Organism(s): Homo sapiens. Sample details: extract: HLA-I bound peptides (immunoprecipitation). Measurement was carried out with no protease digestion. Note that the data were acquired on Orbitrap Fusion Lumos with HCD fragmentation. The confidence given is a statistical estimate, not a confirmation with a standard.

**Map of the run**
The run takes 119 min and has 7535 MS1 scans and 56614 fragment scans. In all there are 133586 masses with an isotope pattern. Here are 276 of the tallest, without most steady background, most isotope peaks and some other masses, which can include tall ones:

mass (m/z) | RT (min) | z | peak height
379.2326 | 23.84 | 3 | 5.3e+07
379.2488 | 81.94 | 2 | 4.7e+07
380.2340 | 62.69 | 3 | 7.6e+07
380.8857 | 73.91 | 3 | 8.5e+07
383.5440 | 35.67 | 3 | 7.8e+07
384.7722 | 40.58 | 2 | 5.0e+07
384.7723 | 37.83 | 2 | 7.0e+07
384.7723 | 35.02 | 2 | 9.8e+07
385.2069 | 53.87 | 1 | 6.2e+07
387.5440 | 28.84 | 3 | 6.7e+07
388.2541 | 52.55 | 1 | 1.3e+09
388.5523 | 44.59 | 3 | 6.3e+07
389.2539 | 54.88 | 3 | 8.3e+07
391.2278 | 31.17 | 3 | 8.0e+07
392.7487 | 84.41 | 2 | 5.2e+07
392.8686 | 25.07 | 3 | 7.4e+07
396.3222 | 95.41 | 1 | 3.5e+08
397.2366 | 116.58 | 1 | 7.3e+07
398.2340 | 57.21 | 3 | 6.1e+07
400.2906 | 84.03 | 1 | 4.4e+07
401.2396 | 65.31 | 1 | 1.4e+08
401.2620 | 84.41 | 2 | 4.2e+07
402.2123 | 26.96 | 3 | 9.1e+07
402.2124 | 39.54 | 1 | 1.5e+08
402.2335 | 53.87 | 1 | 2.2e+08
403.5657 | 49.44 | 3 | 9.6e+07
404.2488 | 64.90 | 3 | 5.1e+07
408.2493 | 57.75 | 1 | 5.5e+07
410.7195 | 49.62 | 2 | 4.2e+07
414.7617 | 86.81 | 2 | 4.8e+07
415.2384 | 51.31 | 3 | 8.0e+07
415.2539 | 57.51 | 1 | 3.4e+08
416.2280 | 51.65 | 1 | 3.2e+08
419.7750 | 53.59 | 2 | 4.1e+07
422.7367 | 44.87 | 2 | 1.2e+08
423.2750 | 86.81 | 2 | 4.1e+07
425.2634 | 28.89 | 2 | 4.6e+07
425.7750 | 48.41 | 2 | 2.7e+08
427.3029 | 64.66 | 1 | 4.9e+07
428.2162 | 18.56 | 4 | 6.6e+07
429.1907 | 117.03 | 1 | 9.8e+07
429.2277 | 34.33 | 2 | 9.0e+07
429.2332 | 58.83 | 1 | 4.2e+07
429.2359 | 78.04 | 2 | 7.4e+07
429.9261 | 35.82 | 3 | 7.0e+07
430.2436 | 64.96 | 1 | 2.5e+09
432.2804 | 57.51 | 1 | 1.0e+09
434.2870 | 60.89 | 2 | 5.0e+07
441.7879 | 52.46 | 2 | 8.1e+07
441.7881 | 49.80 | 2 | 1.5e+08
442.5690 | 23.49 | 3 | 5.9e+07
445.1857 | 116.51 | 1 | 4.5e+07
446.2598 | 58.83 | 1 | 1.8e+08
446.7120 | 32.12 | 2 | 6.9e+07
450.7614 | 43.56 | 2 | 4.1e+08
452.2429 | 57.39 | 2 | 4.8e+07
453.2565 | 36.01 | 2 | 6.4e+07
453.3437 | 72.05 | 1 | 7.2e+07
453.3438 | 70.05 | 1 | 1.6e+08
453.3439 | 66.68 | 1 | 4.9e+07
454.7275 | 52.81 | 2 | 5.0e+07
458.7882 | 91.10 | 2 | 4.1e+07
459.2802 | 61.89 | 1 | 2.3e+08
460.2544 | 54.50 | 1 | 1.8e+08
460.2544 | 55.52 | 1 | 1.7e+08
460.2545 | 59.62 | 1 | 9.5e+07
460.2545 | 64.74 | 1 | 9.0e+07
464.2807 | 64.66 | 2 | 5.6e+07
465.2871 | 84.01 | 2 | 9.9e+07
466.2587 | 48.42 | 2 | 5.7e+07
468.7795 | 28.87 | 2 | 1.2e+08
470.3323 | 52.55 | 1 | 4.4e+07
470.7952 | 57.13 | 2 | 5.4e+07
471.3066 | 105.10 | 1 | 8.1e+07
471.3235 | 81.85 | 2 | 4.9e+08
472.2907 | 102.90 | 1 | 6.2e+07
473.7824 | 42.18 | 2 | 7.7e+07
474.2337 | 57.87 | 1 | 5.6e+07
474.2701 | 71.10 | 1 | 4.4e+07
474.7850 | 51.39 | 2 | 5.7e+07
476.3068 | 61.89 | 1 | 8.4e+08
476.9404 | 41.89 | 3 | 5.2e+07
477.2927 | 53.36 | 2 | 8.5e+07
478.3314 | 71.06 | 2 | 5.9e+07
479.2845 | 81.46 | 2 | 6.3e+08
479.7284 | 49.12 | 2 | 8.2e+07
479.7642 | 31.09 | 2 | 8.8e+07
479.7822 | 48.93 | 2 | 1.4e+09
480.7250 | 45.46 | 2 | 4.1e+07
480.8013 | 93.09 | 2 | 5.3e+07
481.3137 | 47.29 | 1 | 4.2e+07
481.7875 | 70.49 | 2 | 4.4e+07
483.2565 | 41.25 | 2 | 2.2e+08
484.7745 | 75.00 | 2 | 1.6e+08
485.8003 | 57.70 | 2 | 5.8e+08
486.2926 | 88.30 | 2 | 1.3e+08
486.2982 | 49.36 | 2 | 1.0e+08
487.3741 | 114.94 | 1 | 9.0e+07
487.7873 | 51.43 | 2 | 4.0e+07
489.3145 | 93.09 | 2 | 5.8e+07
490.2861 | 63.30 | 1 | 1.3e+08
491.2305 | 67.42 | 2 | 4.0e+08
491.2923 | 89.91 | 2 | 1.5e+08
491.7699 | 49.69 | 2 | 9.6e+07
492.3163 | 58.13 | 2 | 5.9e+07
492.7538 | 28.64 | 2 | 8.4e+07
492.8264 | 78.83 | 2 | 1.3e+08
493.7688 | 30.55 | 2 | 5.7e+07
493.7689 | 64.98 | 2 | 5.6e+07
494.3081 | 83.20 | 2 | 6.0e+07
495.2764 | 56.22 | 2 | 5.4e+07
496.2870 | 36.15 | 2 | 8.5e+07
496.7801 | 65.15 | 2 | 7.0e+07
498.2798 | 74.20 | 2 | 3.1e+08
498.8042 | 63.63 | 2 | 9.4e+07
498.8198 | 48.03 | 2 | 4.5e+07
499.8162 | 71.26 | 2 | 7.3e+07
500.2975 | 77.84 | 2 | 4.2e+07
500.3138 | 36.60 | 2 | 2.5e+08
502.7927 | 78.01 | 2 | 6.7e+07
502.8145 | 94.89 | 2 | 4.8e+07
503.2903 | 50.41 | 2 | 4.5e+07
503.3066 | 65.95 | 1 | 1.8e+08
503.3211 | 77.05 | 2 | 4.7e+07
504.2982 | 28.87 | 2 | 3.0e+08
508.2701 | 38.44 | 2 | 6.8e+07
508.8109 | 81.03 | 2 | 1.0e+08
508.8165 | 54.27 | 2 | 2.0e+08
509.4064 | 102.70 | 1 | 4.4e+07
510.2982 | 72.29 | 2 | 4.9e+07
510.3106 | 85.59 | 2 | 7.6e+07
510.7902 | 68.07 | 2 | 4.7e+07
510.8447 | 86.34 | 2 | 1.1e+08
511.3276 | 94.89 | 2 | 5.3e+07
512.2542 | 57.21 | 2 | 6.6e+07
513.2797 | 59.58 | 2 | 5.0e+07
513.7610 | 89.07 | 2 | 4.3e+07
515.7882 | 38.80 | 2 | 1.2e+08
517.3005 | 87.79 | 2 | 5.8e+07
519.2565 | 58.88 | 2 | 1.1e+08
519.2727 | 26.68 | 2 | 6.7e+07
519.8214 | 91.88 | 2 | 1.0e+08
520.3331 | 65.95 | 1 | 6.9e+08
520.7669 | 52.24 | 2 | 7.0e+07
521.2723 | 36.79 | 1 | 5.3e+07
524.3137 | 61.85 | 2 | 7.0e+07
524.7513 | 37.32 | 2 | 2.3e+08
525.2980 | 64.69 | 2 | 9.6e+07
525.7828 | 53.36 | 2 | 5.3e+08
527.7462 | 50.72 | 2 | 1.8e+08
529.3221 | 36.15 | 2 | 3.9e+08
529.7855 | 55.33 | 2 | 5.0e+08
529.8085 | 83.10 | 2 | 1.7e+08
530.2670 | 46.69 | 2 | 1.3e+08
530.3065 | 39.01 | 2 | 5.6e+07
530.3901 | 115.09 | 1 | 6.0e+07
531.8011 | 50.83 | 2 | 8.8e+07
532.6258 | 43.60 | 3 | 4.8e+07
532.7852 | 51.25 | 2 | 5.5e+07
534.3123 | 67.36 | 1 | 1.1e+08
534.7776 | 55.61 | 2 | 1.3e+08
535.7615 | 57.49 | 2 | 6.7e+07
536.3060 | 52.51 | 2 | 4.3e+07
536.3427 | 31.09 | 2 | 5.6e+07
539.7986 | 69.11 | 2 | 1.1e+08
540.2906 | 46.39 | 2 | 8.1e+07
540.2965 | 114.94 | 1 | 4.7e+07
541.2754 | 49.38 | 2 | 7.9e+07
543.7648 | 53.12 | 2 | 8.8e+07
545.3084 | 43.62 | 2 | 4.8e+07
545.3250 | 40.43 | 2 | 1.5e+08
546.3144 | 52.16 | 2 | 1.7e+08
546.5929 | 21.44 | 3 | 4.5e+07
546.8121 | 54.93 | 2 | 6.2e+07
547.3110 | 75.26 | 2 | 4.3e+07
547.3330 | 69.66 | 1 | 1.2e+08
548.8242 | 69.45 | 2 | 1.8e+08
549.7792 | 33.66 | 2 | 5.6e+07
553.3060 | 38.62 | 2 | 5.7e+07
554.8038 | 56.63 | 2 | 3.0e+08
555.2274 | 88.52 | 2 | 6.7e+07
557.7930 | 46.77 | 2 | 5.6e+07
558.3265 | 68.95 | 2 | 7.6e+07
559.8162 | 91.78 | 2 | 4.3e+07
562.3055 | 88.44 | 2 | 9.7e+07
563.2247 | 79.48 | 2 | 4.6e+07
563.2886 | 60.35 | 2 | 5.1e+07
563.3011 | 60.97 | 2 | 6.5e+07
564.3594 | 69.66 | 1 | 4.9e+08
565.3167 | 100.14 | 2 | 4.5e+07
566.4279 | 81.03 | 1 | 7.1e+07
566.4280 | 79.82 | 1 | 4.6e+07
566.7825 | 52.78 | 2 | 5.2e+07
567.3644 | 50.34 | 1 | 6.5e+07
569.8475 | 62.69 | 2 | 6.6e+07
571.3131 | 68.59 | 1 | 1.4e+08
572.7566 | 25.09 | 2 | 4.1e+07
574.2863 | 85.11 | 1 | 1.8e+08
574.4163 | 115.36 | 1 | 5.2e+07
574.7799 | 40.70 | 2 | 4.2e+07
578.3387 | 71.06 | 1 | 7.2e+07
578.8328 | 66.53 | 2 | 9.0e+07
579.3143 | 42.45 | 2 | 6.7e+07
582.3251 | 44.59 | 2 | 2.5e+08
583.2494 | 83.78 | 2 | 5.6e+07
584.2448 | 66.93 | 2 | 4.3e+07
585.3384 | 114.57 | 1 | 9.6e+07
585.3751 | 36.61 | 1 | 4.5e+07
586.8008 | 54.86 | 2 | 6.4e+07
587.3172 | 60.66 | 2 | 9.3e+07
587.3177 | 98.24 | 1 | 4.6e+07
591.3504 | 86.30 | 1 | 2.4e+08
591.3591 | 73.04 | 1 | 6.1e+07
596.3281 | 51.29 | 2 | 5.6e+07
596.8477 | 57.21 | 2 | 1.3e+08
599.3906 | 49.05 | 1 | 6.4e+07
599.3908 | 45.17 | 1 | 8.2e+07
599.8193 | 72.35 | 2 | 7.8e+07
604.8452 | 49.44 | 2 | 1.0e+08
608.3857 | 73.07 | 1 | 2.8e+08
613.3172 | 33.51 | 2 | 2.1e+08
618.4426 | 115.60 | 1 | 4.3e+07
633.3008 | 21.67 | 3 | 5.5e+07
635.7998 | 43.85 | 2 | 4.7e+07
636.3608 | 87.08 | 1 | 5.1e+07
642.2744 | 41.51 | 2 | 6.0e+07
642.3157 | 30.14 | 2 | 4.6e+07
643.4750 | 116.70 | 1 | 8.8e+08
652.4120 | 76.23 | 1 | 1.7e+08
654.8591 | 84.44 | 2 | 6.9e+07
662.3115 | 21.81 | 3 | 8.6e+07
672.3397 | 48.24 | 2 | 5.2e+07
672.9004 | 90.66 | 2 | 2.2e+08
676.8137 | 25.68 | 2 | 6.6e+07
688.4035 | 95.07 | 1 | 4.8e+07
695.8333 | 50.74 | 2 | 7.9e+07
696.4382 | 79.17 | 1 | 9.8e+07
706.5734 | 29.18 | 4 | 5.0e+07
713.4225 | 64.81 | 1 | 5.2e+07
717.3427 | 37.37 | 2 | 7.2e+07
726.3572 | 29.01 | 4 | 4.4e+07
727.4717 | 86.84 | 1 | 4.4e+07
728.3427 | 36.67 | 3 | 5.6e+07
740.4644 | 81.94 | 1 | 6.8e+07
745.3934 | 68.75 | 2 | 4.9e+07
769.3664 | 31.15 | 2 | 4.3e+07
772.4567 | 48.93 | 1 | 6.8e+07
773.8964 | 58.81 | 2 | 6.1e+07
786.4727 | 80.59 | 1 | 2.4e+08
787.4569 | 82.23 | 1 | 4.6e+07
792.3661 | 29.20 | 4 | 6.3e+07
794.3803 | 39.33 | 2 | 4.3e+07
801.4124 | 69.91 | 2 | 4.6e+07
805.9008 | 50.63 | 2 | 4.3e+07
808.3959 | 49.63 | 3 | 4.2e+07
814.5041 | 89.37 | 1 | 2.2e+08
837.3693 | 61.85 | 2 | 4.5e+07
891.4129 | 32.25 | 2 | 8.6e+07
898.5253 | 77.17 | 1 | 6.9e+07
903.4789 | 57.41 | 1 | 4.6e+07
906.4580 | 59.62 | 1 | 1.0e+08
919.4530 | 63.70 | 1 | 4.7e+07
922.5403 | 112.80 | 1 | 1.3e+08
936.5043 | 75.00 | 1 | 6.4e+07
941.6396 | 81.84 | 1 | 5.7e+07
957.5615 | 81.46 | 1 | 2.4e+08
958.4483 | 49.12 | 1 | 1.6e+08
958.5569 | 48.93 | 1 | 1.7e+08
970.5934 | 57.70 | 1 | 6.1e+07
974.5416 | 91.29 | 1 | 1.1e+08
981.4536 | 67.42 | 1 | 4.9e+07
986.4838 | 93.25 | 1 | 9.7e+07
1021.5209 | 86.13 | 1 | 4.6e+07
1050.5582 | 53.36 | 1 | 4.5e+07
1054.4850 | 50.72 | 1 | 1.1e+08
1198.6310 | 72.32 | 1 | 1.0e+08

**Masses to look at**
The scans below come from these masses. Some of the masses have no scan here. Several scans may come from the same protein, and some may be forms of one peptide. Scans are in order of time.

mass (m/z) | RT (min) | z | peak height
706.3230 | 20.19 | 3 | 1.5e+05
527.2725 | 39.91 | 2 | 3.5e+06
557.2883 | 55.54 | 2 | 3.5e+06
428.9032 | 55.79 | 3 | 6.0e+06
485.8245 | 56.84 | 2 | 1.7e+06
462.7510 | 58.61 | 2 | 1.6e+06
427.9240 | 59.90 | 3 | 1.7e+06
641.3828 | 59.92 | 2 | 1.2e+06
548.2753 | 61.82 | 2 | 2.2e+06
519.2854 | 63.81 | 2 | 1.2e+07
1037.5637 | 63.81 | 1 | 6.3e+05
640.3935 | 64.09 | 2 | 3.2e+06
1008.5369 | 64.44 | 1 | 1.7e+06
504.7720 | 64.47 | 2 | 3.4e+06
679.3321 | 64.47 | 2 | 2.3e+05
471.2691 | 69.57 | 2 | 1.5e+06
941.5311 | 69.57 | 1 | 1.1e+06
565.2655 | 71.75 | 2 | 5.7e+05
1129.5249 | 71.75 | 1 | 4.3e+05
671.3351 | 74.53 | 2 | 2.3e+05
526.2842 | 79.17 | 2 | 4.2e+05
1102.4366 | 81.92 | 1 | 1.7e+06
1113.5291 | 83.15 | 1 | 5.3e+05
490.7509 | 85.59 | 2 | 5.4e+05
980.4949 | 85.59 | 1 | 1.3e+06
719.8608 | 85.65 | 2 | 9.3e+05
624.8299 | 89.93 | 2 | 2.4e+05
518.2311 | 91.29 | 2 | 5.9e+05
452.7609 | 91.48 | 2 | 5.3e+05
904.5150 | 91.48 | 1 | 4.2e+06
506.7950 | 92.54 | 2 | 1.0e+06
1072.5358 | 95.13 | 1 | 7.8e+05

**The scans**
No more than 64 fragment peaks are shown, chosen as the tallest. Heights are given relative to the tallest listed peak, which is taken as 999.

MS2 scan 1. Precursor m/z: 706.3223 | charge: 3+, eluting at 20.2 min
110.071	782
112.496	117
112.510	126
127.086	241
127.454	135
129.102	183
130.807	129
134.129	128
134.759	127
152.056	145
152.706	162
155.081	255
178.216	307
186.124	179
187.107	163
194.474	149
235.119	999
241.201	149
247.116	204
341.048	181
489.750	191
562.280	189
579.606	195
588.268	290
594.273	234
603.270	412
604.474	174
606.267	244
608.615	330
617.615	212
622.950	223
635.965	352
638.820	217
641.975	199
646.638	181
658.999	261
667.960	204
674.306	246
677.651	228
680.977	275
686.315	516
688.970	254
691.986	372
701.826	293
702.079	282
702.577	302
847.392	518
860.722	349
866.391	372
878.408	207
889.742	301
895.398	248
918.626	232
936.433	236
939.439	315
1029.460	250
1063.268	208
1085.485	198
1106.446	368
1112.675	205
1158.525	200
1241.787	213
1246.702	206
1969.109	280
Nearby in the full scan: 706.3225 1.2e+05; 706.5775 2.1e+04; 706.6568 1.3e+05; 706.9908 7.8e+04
Sequence: unidentified

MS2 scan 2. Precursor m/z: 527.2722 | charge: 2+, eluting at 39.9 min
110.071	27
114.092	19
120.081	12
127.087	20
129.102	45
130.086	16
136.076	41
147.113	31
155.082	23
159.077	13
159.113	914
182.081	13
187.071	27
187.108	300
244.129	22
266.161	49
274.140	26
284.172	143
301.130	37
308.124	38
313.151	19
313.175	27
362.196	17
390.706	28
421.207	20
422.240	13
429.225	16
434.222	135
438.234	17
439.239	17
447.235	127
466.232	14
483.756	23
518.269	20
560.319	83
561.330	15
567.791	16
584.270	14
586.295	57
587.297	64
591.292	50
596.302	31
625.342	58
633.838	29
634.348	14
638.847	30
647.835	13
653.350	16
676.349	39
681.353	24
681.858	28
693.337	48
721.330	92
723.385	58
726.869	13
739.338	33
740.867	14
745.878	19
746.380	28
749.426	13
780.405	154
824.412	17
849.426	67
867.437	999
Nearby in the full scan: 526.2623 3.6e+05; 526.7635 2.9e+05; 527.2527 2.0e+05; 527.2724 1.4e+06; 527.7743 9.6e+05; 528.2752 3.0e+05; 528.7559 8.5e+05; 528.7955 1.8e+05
Sequence: SVSGYIYHK (very high, 99%)
Source protein: Regulator of nonsense transcripts 1 (UPF1, Q92900)
Annotation: 147.113 y1, 284.172 y2, 447.235 y3, 560.319 y4, 723.385 y5, 362.196 y5^2, 780.405 y6, 390.706 y6^2, 867.437 y7, 434.222 y7^2, 483.756 y8^2, 187.108 b2, 274.140 b3, 129.102 y1-H2O, 130.086 y1-NH3, 266.161 y2-H2O, 429.225 y3-H2O, 849.426 y7-H2O, 313.151 b4-H2O, 159.113 a2, 518.269 p-H2O^2, 244.129 int VSG, 301.130 int YH, 308.124 int SGY, 421.207 int SGYI, 110.071 Imm-H, 136.076 Imm-Y

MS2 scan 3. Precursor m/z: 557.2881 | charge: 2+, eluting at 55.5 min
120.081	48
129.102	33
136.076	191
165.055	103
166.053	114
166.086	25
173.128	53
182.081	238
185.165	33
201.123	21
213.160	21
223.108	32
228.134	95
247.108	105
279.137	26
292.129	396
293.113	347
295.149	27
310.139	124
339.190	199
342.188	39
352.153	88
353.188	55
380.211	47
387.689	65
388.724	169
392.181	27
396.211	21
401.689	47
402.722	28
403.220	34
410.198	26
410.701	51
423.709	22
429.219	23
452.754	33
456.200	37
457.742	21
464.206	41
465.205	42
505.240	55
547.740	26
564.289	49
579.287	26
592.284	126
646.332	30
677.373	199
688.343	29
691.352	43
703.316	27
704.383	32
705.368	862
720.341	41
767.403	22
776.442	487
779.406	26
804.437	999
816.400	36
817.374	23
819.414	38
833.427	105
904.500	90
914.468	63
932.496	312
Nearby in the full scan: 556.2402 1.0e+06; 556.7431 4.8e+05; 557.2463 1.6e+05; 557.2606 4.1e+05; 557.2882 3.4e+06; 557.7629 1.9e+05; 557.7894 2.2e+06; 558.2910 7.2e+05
Sequence: GQRSYLVQY (very high, 99%)
Source protein: Regulator of nonsense transcripts 1 (UPF1, Q92900)
Annotation: 182.081 y1, 310.139 y2, 342.188 b3, 429.219 b4, 592.284 b5, 705.368 b6, 353.188 b6^2, 804.437 b7, 402.722 b7^2, 932.496 b8, 292.129 y2-H2O, 293.113 y2-NH3, 392.181 y3-NH3, 688.343 b6-NH3, 457.742 b8-H2O^2, 564.289 a5, 677.373 a6, 776.442 a7, 904.500 a8, 185.165 int LV-CO, 213.160 int LV, 228.134 int VQ, 136.076 Imm-Y

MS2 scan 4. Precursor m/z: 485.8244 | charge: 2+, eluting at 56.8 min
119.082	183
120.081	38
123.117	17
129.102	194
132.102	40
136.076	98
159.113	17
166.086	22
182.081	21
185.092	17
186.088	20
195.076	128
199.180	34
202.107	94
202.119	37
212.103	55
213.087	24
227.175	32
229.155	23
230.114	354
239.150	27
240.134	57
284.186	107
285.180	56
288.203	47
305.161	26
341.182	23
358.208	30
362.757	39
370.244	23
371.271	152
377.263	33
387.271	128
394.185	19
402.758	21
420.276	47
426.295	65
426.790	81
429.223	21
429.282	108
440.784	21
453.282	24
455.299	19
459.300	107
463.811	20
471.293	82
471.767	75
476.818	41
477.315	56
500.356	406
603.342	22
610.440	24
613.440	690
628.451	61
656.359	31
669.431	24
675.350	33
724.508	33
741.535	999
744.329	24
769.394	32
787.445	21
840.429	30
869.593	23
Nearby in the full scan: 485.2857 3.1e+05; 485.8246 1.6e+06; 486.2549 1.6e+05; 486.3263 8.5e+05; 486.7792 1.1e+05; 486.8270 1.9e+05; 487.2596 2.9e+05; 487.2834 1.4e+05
Sequence: TQKLLVRL (very high, 99%)
Source protein: Phenazine biosynthesis-like domain-containing protein (PBLD, P30039)
Annotation: 132.102 y1, 288.203 y2, 387.271 y3, 500.356 y4, 613.440 y5, 741.535 y6, 371.271 y6^2, 869.593 y7, 230.114 b2, 358.208 b3, 471.293 b4, 420.276 b7^2, 370.244 y3-NH3, 724.508 y6-NH3, 362.757 y6-NH3^2, 426.790 y7-NH3^2, 212.103 b2-H2O, 213.087 b2-NH3, 341.182 b3-NH3, 453.282 b4-H2O, 202.119 a2, 476.818 p-H2O^2, 477.315 p-NH3^2, 199.180 int LL-CO, 227.175 int LL

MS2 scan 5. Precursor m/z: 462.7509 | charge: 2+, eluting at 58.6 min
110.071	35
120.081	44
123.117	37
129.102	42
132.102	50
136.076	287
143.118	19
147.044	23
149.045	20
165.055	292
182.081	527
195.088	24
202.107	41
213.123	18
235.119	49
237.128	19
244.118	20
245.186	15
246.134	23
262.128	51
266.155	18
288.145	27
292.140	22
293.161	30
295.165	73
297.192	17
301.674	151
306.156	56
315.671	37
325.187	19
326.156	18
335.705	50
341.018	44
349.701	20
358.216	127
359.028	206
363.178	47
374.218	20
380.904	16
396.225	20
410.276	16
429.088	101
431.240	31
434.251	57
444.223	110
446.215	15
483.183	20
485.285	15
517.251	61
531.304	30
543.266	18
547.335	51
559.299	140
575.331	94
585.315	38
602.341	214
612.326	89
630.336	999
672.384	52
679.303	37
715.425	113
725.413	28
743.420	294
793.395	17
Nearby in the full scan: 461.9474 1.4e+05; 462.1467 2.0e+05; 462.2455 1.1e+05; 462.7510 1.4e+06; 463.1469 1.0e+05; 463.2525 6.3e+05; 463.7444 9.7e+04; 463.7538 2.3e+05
Sequence: APHGPGLIY (very high, 99%)
Source protein: Alpha-2-HS-glycoprotein (AHSG, P02765)
Annotation: 182.081 y1, 295.165 y2, 306.156 b3, 363.178 b4, 517.251 b6, 630.336 b7, 315.671 b7^2, 743.420 b8, 288.145 b3-H2O, 612.326 b7-H2O, 725.413 b8-H2O, 602.341 a7, 715.425 a8, 195.088 int HG, 235.119 int PH, 292.140 int PHG, 325.187 int GPGL, 446.215 int PHGPG, 559.299 int PHGPGL, 110.071 Imm-H, 136.076 Imm-Y

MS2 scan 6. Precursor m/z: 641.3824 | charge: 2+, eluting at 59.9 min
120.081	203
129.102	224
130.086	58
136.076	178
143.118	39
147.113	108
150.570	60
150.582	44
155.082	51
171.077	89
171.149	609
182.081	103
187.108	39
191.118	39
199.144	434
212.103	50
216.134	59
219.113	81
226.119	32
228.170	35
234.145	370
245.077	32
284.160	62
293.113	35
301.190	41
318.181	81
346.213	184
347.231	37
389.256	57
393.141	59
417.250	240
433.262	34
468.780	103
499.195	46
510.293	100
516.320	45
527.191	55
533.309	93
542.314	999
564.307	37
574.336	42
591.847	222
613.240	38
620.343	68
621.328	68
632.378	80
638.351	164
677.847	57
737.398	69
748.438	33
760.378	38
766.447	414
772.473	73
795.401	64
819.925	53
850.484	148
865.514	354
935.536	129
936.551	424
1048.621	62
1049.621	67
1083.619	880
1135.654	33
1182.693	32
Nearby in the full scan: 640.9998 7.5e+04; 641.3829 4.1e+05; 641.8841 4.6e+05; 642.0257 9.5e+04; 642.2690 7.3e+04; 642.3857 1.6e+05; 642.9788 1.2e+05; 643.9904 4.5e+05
Sequence: VVFAVKQYISK (very high, 99%)
Source protein: Vacuolar protein sorting-associated protein 45 (VPS45, Q9NRW7)
Annotation: 147.113 y1, 234.145 y2, 347.231 y3, 510.293 y4, 638.351 y5, 766.447 y6, 865.514 y7, 433.262 y7^2, 936.551 y8, 468.780 y8^2, 1083.619 y9, 542.314 y9^2, 1182.693 y10, 591.847 y10^2, 199.144 b2, 346.213 b3, 417.250 b4, 516.320 b5, 772.473 b7, 935.536 b8, 1048.621 b9, 1135.654 b10, 129.102 y1-H2O, 130.086 y1-NH3, 216.134 y2-H2O, 620.343 y5-H2O, 621.328 y5-NH3, 748.438 y6-H2O, 533.309 y9-H2O^2, 171.149 a2, 389.256 a4, 632.378 p-H2O^2, 191.118 int FA-CO, 219.113 int FA, 228.170 int VK, 318.181 int VFA, 120.081 Imm-F, 136.076 Imm-Y, 1049.621 b9 M+1

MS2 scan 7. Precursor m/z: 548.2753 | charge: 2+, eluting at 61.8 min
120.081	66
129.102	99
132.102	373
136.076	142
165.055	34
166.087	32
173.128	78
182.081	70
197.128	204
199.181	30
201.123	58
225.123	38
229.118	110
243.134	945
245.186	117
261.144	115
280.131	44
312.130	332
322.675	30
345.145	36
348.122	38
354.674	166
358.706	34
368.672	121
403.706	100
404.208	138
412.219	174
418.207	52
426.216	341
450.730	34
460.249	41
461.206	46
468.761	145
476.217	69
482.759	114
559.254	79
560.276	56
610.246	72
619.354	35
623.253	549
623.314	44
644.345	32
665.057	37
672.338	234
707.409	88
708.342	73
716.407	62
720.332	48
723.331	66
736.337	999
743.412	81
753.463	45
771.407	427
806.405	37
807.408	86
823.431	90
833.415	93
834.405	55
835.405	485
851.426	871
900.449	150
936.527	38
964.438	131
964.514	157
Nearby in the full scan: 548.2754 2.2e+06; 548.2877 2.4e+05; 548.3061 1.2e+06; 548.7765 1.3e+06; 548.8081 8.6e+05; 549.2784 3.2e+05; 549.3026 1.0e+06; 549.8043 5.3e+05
Sequence: MLESVM(ox)KEI (very high, 99%)
Source protein: 3-hydroxy-3-methylglutaryl-CoA lyase, cytoplasmic (HMGCLL1, Q8TB92)
Annotation: 132.102 y1, 261.144 y2, 851.426 y7, 426.216 y7^2, 964.514 y8, 482.759 y8^2, 461.206 b4, 560.276 b5, 835.405 b7, 418.207 b7^2, 964.438 b8, 243.134 y2-H2O, 833.415 y7-H2O, 834.405 y7-NH3, 771.407 b7-CH4SO, 900.449 b8-CH4SO, 807.408 a7

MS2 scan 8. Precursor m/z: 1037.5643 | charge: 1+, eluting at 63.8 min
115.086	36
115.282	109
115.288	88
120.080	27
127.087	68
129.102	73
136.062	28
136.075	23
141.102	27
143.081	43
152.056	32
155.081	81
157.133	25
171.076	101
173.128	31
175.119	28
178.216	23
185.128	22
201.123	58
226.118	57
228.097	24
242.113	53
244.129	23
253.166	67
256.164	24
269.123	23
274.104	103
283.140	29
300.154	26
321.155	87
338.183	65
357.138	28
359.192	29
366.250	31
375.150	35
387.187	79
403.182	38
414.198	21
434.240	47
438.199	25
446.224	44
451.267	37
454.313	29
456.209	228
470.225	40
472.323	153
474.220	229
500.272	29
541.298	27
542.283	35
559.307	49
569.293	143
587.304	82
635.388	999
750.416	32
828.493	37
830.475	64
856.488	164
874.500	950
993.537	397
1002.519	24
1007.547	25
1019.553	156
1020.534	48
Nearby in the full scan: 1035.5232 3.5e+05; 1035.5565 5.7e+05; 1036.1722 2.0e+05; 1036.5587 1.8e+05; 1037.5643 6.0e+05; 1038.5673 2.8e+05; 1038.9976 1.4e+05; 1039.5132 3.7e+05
Sequence: TVSDAILRY (very high, 99%)
Source protein: Sorting nexin-11 (SNX11, Q9Y5W9)
Annotation: 338.183 y2, 451.267 y3, 635.388 y5, 750.416 y6, 201.123 b2, 403.182 b4, 474.220 b5, 587.304 b6, 856.488 b8, 456.209 b5-H2O, 569.293 b6-H2O, 173.128 a2, 446.224 a5, 559.307 a6, 828.493 a8, 1019.553 p-H2O, 1020.534 p-NH3, 274.104 int SDA, 300.154 int DAI, 387.187 int SDAI, 454.313 int AILR, 136.075 Imm-Y

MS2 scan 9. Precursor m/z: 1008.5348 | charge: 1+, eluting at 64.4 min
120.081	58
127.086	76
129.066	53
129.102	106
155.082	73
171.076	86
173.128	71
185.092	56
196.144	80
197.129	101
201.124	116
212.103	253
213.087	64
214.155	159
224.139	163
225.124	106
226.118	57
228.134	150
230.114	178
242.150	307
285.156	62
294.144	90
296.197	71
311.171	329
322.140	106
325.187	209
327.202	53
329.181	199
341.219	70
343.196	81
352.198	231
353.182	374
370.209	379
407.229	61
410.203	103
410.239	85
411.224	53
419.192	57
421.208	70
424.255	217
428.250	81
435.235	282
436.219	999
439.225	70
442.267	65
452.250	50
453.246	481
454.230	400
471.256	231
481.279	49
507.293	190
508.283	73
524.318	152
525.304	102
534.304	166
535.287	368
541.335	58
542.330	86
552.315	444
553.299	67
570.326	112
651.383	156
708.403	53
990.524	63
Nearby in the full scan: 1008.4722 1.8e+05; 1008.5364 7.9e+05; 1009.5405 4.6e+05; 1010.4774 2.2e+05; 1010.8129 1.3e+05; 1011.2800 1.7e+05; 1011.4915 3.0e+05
Sequence: QLQTVVGTY (very high, 99%)
Source protein: Caprin-1 (CAPRIN1, Q14444)
Annotation: 242.150 b2, 370.209 b3, 471.256 b4, 570.326 b5, 322.140 y3-H2O, 421.208 y4-H2O, 453.246 b4-H2O, 454.230 b4-NH3, 552.315 b5-H2O, 553.299 b5-NH3, 651.383 b6-H2O, 708.403 b7-H2O, 214.155 a2, 542.330 a5, 990.524 p-H2O, 311.171 int QTV-H2O, 325.187 int LQT-H2O, 329.181 int QTV, 343.196 int LQT, 428.250 int QTVV, 442.267 int LQTV

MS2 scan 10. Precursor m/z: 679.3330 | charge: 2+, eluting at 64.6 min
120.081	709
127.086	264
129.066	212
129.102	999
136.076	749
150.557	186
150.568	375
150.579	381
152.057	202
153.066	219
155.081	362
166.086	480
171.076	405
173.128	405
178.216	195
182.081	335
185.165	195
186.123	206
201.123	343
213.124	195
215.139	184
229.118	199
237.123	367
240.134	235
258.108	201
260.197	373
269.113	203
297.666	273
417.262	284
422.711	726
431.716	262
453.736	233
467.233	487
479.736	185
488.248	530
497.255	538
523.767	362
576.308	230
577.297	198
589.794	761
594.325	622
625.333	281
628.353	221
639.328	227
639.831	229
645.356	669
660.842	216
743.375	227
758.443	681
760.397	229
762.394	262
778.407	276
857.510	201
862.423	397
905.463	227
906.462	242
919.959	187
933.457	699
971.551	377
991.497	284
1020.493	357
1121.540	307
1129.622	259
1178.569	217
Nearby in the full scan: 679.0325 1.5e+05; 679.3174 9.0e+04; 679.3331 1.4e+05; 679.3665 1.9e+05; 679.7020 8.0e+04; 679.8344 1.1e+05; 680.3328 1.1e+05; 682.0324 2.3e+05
Sequence: RIFGPGSM(ox)ASTAF (very high, 99%)
Source protein: Rho family-interacting cell polarization regulator 1 (RIPOR1, Q6ZS17)
Annotation: 166.086 y1, 237.123 y2, 417.262 b3, 628.353 b6, 862.423 b8, 431.716 b8^2, 933.457 b9, 467.233 b9^2, 1020.493 b10, 1121.540 b11, 422.711 b8-H2O^2, 905.463 a9, 120.081 Imm-F, 906.462 a9 M+1

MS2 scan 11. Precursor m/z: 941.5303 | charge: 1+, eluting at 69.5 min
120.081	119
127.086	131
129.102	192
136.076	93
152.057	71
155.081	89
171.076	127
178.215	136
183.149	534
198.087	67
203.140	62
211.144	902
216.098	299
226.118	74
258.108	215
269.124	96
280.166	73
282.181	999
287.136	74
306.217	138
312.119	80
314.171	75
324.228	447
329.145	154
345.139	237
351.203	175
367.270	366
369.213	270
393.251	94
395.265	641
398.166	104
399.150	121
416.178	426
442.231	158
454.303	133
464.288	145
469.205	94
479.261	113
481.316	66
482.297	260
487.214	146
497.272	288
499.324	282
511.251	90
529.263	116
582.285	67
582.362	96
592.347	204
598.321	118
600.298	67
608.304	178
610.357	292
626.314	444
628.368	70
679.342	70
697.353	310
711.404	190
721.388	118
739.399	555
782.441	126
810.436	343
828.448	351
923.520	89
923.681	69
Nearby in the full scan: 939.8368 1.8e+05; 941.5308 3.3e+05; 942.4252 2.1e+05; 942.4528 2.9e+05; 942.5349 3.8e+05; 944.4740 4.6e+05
Sequence: LPLASQEAL (very high, 99%)
Source protein: Dolichyl-diphosphooligosaccharide--protein glycosyltransferase subunit 2 (RPN2, P04844)
Annotation: 203.140 y2, 828.448 y8, 211.144 b2, 324.228 b3, 395.265 b4, 482.297 b5, 610.357 b6, 739.399 b7, 810.436 b8, 314.171 y3-H2O, 442.231 y4-H2O, 529.263 y5-H2O, 600.298 y6-H2O, 464.288 b5-H2O, 592.347 b6-H2O, 721.388 b7-H2O, 183.149 a2, 367.270 a4, 454.303 a5, 582.362 a6, 711.404 a7, 782.441 a8, 923.520 p-H2O, 269.124 int ASQ-H2O, 282.181 int PLA, 287.136 int ASQ, 329.145 int QEA, 345.139 int SQE, 369.213 int PLAS, 416.178 int ASQE, 497.272 int PLASQ, 626.314 int PLASQE

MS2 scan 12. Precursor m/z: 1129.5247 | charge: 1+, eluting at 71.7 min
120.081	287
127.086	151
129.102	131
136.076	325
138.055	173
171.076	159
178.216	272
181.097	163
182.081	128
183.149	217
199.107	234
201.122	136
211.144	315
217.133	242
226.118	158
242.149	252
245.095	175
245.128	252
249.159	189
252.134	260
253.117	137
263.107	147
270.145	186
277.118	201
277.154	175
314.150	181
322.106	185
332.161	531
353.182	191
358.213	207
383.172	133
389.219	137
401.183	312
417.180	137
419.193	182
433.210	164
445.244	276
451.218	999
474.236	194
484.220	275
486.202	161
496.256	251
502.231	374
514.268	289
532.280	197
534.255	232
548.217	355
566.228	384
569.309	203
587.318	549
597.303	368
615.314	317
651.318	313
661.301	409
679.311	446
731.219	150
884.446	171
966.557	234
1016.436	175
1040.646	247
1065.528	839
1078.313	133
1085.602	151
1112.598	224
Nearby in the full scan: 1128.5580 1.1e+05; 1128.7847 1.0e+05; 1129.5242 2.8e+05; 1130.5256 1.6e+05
Sequence: LPFSSM(ox)PTAY (very high, 99%)
Source protein: Myocyte-specific enhancer factor 2D (MEF2D, Q14814)
Annotation: 182.081 y1, 253.117 y2, 451.218 y4, 1016.436 y9, 211.144 b2, 358.213 b3, 445.244 b4, 532.280 b5, 679.311 b6, 433.210 y4-H2O, 534.255 y5-CH4SO, 514.268 b5-H2O, 615.314 b6-CH4SO, 661.301 b6-H2O, 884.446 b9-CH4SO, 183.149 a2, 651.318 a6, 1065.528 p-CH4SO, 252.134 int PTA-H2O, 270.145 int PTA, 314.150 int PFS-H2O, 322.106 int SSM(ox), 332.161 int PFS, 417.180 int M(ox)PTA, 419.193 int PFSS, 566.228 int PFSSM(ox), 120.081 Imm-F, 136.076 Imm-Y

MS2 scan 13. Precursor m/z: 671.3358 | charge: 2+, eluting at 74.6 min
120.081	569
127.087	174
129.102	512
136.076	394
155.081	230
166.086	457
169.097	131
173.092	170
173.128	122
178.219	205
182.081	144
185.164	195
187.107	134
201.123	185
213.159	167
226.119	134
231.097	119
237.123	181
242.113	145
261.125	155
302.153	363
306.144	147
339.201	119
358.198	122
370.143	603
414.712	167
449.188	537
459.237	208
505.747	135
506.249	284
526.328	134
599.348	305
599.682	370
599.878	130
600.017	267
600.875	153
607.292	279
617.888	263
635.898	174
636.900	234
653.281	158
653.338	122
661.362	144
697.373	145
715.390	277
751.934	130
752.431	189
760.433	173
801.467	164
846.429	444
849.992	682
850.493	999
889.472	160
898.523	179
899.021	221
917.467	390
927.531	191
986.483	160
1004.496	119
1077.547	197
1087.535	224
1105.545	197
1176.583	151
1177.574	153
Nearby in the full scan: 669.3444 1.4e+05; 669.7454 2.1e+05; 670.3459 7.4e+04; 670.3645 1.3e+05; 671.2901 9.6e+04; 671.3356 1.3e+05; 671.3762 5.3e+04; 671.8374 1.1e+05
Relative to scan 10, the neutral mass is about 15.99 Da lighter. The peaks in common include that scan's y1 and y2. Moved by the same mass, divided by the ion's charge: that scan's b8 to 846.429, b9 to 917.467, b9^2 to 459.237, b10 to 1004.496, b11 to 1105.545.
Sequence: RIFGPGSMASTAF (very high, 99%)
Source protein: Rho family-interacting cell polarization regulator 1 (RIPOR1, Q6ZS17)
Annotation: 166.086 y1, 237.123 y2, 715.390 b7, 358.198 b7^2, 846.429 b8, 917.467 b9, 459.237 b9^2, 1004.496 b10, 1105.545 b11, 1176.583 b12, 697.373 b7-H2O, 414.712 b8-H2O^2, 986.483 b10-H2O, 1087.535 b11-H2O, 889.472 a9, 1077.547 a11, 242.113 int PGS, 120.081 Imm-F

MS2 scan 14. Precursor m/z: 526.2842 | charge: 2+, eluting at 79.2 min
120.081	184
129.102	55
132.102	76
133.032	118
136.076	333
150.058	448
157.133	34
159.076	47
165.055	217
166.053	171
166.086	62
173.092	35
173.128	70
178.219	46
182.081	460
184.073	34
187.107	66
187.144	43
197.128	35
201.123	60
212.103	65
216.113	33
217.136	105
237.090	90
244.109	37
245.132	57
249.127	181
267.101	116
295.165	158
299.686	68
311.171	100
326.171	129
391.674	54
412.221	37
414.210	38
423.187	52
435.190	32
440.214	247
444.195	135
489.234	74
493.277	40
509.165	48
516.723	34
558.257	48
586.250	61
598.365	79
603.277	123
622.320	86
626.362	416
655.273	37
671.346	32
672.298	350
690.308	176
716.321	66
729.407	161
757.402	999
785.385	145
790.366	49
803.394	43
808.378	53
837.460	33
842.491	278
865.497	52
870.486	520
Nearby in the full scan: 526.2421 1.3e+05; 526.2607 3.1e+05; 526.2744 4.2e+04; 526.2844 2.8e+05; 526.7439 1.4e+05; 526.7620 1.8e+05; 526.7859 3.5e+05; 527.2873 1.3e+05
Sequence: DAARLVMLY (very high, 98%)
Source protein: Vacuolar protein sorting-associated protein 45 (VPS45, Q9NRW7)
Annotation: 182.081 y1, 295.165 y2, 865.497 y7, 414.210 b4, 626.362 b6, 757.402 b7, 870.486 b8, 159.076 a2, 598.365 a6, 729.407 a7, 842.491 a8, 136.076 Imm-Y

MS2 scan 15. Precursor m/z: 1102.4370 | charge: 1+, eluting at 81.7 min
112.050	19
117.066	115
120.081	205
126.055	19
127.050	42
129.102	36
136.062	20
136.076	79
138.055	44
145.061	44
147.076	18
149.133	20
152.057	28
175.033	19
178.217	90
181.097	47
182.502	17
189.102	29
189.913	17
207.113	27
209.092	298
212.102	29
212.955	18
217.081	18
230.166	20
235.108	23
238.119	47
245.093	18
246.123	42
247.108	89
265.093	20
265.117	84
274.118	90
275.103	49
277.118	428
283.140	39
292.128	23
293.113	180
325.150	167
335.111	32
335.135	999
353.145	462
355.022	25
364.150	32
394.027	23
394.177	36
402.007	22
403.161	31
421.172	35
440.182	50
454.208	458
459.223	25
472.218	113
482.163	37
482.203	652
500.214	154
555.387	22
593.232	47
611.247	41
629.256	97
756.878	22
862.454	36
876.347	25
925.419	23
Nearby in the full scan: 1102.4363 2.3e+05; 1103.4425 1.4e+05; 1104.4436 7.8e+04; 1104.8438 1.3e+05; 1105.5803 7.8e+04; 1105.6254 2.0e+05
Sequence: (pyro)-QPGSFEYEY (very high, 99%)
Source protein: Non-POU domain-containing octamer-binding protein (NONO, Q15233)
Annotation: 209.092 b2, 353.145 b4, 500.214 b5, 629.256 b6, 293.113 y2-H2O, 876.347 y7-H2O, 335.135 b4-H2O, 482.203 b5-H2O, 611.247 b6-H2O, 181.097 a2, 238.119 a3, 325.150 a4, 472.218 a5, 117.066 int GS-CO, 127.050 int GS-H2O, 145.061 int GS, 207.113 int SF-CO, 235.108 int SF, 274.118 int GSF-H2O, 277.118 int FE, 292.128 int GSF, 364.150 int SFE, 421.172 int GSFE, 440.182 int FEY, 120.081 Imm-F, 136.076 Imm-Y

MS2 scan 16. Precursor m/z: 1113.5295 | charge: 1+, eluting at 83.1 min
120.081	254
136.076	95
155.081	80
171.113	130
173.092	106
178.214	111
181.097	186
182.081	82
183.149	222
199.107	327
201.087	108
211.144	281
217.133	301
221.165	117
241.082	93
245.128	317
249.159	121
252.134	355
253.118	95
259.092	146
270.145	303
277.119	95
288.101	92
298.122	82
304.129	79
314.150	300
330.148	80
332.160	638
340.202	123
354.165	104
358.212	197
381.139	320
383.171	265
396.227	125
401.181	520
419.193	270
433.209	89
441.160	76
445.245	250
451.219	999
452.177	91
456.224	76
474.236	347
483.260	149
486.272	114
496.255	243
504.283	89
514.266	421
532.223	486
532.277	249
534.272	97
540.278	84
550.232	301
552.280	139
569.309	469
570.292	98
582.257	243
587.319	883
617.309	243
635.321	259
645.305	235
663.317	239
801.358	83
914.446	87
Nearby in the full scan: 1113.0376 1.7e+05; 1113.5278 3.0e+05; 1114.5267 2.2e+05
Against scan 12, the neutral mass is about 16.00 Da lighter. The peaks in common include that scan's b2, b3, b4, b5, y1, y2 and y4. Shifted by that mass: that scan's b6 to 663.317.
Sequence: LPFSSMPTAY (very high, 99%)
Source protein: Myocyte-specific enhancer factor 2D (MEF2D, Q14814)
Annotation: 182.081 y1, 253.118 y2, 354.165 y3, 451.219 y4, 582.257 y5, 211.144 b2, 358.212 b3, 445.245 b4, 532.277 b5, 663.317 b6, 433.209 y4-H2O, 514.266 b5-H2O, 645.305 b6-H2O, 914.446 b9-H2O, 183.149 a2, 504.283 a5, 635.321 a6, 252.134 int PTA-H2O, 270.145 int PTA, 314.150 int PFS-H2O, 330.148 int MPT, 332.160 int PFS, 419.193 int PFSS, 550.232 int PFSSM, 120.081 Imm-F, 136.076 Imm-Y

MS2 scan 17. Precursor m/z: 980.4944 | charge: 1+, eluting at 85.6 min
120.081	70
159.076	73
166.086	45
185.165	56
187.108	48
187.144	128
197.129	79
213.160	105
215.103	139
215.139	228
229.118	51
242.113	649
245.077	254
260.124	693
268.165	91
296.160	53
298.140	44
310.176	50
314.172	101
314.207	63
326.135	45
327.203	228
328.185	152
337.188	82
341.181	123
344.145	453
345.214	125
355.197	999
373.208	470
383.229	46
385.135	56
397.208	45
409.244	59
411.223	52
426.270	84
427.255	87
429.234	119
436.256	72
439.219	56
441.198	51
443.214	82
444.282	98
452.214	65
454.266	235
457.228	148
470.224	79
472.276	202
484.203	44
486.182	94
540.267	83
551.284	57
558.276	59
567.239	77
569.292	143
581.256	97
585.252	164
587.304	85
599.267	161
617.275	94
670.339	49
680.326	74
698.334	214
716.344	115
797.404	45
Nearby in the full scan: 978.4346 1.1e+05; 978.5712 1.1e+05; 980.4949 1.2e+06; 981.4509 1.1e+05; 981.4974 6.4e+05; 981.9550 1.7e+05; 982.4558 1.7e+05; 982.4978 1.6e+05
Sequence: SATLVDEVF (very high, 99%)
Source protein: Replication protein A 32 kDa subunit (RPA2, P15927)
Annotation: 166.086 y1, 159.076 b2, 260.124 b3, 373.208 b4, 472.276 b5, 587.304 b6, 716.344 b7, 355.197 b4-H2O, 454.266 b5-H2O, 569.292 b6-H2O, 698.334 b7-H2O, 797.404 b8-H2O, 345.214 a4, 444.282 a5, 314.207 int TLV, 326.135 int VDE-H2O, 328.185 int LVD, 344.145 int VDE, 429.234 int TLVD, 443.214 int VDEV, 457.228 int LVDE, 120.081 Imm-F

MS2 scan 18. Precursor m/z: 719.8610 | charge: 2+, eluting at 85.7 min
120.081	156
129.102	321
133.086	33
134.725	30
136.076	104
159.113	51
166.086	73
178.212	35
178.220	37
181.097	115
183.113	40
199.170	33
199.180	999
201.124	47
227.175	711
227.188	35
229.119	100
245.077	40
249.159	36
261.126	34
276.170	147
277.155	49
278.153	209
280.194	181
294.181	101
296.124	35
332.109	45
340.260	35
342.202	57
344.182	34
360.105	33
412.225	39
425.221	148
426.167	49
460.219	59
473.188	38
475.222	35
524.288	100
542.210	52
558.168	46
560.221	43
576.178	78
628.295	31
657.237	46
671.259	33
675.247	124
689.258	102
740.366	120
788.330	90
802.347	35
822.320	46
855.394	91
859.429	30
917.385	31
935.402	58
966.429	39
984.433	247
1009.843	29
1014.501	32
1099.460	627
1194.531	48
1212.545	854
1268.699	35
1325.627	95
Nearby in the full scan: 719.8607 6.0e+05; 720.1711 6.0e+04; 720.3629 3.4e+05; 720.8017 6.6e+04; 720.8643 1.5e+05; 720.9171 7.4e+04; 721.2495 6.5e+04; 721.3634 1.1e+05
Sequence: LLLDEDSEVFKM (very high, 99%)
Source protein: PDZ and LIM domain protein 2 (PDLIM2, Q96JY6)
Annotation: 278.153 y2, 425.221 y3, 524.288 y4, 740.366 y6, 855.394 y7, 984.433 y8, 1099.460 y9, 1212.545 y10, 1325.627 y11, 227.175 b2, 340.260 b3, 1014.501 b9, 261.126 y2-NH3, 966.429 y8-H2O, 1194.531 y10-H2O, 199.180 a2, 201.124 int LD-CO, 229.119 int LD, 245.077 int DE, 276.170 int FK, 332.109 int EDS, 342.202 int LLD, 360.105 int DED, 473.188 int LDED, 120.081 Imm-F

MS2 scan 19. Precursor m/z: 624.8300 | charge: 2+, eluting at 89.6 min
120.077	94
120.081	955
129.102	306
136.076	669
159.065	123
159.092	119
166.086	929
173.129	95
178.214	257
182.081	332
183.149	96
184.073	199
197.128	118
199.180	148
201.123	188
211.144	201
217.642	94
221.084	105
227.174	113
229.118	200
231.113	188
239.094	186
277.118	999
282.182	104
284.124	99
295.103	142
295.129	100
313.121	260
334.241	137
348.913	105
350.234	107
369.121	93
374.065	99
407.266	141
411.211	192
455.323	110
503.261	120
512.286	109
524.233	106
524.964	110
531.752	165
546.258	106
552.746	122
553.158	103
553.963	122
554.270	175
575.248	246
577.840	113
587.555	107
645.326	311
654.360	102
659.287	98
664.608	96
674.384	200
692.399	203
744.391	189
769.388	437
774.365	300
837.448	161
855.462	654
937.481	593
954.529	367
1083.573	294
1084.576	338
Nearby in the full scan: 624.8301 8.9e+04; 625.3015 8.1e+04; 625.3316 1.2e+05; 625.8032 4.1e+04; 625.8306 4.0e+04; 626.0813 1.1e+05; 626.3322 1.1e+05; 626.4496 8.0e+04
Sequence: VPLPPSTYVEF (high, 95%)
Source protein: Alpha-2-HS-glycoprotein (AHSG, P02765)
Annotation: 166.086 y1, 295.129 y2, 197.128 b2, 407.266 b4, 692.399 b7, 855.462 b8, 954.529 b9, 1083.573 b10, 277.118 y2-H2O, 674.384 b7-H2O, 837.448 b8-H2O, 183.149 int PL-CO, 201.123 int VE-CO, 211.144 int PL, 229.118 int VE, 546.258 int PPSTY, 645.326 int PPSTYV, 120.081 Imm-F, 136.076 Imm-Y, 1084.576 b10 M+1

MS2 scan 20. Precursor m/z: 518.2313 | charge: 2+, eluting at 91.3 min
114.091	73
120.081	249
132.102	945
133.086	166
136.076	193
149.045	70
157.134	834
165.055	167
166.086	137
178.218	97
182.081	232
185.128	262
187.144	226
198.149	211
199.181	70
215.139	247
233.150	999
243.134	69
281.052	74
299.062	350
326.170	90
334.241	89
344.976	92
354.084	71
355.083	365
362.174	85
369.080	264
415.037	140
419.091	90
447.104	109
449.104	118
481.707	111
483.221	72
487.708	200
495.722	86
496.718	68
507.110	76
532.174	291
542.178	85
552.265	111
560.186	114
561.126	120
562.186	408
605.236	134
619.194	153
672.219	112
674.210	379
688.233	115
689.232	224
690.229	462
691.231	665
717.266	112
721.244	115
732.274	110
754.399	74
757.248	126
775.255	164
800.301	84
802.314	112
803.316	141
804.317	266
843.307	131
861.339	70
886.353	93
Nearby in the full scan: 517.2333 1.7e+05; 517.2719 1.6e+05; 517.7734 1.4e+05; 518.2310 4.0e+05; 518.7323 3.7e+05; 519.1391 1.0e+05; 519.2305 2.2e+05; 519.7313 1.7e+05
Sequence: unidentified

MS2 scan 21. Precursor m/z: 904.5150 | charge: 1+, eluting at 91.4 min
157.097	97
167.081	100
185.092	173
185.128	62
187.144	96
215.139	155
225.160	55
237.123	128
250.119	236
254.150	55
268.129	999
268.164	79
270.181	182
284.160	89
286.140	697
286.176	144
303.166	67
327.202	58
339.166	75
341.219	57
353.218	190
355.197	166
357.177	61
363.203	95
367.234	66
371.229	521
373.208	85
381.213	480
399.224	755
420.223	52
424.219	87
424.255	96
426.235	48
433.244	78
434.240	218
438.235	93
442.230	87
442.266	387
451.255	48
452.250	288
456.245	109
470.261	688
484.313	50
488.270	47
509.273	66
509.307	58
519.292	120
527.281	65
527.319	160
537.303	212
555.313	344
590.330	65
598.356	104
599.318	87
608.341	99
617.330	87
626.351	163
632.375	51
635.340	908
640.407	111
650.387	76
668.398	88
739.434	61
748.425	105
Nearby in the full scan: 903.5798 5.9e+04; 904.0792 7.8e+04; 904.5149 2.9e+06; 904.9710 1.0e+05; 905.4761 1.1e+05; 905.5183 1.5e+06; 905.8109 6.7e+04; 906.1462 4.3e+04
Sequence: GVIPSTLAF (very high, 99%)
Source protein: Sigma non-opioid intracellular receptor 1 (SIGMAR1, Q99720)
Annotation: 237.123 y2, 451.255 y4, 635.340 y6, 748.425 y7, 157.097 b2, 270.181 b3, 367.234 b4, 555.313 b6, 668.398 b7, 739.434 b8, 433.244 y4-H2O, 617.330 y6-H2O, 537.303 b6-H2O, 650.387 b7-H2O, 527.319 a6, 640.407 a7, 268.129 int PST-H2O, 268.164 int TLA-H2O, 286.140 int PST, 286.176 int TLA, 373.208 int STLA, 399.224 int IPST, 470.261 int PSTLA

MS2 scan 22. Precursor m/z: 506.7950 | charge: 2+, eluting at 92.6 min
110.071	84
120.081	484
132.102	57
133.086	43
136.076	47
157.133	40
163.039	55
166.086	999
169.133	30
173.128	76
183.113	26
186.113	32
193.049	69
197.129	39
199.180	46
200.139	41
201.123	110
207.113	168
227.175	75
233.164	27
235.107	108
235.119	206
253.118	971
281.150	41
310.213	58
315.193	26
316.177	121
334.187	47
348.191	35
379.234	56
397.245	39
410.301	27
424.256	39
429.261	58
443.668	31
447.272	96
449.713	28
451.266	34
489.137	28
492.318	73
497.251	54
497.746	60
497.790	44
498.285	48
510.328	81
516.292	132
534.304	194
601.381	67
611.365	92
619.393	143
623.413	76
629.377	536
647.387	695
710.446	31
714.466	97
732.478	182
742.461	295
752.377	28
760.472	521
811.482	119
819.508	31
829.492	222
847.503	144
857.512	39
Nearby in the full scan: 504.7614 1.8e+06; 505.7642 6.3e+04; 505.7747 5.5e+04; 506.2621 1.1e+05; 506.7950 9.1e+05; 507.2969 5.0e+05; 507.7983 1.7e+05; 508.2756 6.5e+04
Sequence: HPVLSLLSF (very high, 99%)
Source protein: Inositol-3-phosphate synthase 1 (ISYNA1, Q9NPH2)
Annotation: 166.086 y1, 253.118 y2, 235.119 b2, 334.187 b3, 447.272 b4, 534.304 b5, 647.387 b6, 760.472 b7, 847.503 b8, 424.256 b8^2, 235.107 y2-H2O, 348.191 y3-H2O, 857.512 y8-H2O, 316.177 b3-H2O, 429.261 b4-H2O, 516.292 b5-H2O, 629.377 b6-H2O, 315.193 b6-H2O^2, 742.461 b7-H2O, 829.492 b8-H2O, 619.393 a6, 732.478 a7, 819.508 a8, 497.790 p-H2O^2, 498.285 p-NH3^2, 169.133 int PV-CO, 173.128 int LS-CO, 183.113 int LS-H2O, 197.129 int PV, 199.180 int LL-CO, 201.123 int LS, 227.175 int LL, 310.213 int PVL, 397.245 int PVLS, 510.328 int PVLSL, 623.413 int PVLSLL, 110.071 Imm-H, 120.081 Imm-F

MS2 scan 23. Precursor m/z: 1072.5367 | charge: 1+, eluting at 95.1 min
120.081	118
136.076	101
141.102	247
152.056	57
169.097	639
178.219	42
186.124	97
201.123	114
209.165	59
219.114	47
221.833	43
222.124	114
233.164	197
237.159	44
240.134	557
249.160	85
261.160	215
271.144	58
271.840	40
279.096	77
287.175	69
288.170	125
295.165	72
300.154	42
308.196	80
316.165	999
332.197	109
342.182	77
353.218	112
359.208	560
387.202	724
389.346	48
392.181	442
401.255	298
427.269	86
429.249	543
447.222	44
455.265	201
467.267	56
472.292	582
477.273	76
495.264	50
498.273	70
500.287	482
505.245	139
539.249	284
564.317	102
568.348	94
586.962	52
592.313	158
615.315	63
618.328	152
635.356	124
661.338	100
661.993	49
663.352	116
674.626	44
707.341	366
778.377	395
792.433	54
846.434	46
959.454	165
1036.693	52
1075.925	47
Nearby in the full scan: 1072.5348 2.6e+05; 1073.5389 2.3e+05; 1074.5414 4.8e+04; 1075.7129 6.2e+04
Sequence: APAFLYDIY (very high, 99%)
Source protein: Fatty acyl-CoA reductase 1 (FAR1, Q8WVX9)
Annotation: 295.165 y2, 169.097 b2, 240.134 b3, 387.202 b4, 500.287 b5, 663.352 b6, 778.377 b7, 392.181 y3-H2O, 141.102 a2, 359.208 a4, 472.292 a5, 635.356 a6, 316.165 int PAF, 332.197 int AFL, 429.249 int PAFL, 495.264 int AFLY, 539.249 int FLYD, 592.313 int PAFLY, 707.341 int PAFLYD, 120.081 Imm-F, 136.076 Imm-Y

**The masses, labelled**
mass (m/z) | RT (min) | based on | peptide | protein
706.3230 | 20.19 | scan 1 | unknown | -
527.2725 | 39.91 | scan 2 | SVSGYIYHK | UPF1
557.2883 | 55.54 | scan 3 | GQRSYLVQY | UPF1
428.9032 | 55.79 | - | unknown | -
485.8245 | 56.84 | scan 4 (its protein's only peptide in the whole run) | TQKLLVRL | PBLD (rests on one peptide)
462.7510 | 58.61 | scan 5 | APHGPGLIY | AHSG
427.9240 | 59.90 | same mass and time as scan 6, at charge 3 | VVFAVKQYISK | VPS45
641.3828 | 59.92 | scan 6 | VVFAVKQYISK | VPS45
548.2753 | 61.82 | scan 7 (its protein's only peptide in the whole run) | MLESVM(ox)KEI | HMGCLL1 (rests on one peptide)
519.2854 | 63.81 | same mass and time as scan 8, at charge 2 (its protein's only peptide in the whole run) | TVSDAILRY | SNX11 (rests on one peptide)
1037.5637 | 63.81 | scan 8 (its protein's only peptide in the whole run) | TVSDAILRY | SNX11 (rests on one peptide)
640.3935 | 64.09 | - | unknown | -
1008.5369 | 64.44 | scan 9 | QLQTVVGTY | CAPRIN1
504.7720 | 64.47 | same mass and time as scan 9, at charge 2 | QLQTVVGTY | CAPRIN1
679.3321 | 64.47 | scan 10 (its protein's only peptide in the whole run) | RIFGPGSM(ox)ASTAF | RIPOR1 (rests on one peptide)
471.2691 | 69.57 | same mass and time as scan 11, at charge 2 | LPLASQEAL | RPN2
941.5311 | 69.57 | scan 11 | LPLASQEAL | RPN2
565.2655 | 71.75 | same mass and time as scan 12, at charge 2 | LPFSSM(ox)PTAY | MEF2D
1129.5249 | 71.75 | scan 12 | LPFSSM(ox)PTAY | MEF2D
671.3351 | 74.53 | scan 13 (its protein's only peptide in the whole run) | RIFGPGSMASTAF | RIPOR1 (rests on one peptide)
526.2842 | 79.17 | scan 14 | DAARLVMLY | VPS45
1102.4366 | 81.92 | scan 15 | (pyro)-QPGSFEYEY | NONO
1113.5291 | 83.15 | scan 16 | LPFSSMPTAY | MEF2D
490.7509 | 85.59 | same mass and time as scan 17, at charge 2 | SATLVDEVF | RPA2
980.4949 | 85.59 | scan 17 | SATLVDEVF | RPA2
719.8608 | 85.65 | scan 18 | LLLDEDSEVFKM | PDLIM2
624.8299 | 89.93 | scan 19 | VPLPPSTYVEF | AHSG
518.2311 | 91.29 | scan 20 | unknown | -
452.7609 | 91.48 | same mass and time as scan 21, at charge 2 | GVIPSTLAF | SIGMAR1
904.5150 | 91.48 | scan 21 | GVIPSTLAF | SIGMAR1
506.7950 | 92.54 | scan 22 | HPVLSLLSF | ISYNA1
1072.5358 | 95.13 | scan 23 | APAFLYDIY | FAR1

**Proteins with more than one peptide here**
- Scans 2 and 3: 2 peptides of Regulator of nonsense transcripts 1 (UPF1, Q92900). These scans cover residues 447-455 and 809-817 of its 1129 residues.
- Scans 5 and 19: 2 peptides of Alpha-2-HS-glycoprotein (AHSG, P02765). These scans cover residues 19-27 and 191-201 of its 367 residues.
- Scans 6 and 14: 2 peptides of Vacuolar protein sorting-associated protein 45 (VPS45, Q9NRW7). These scans cover residues 3-13 and 383-391 of its 570 residues.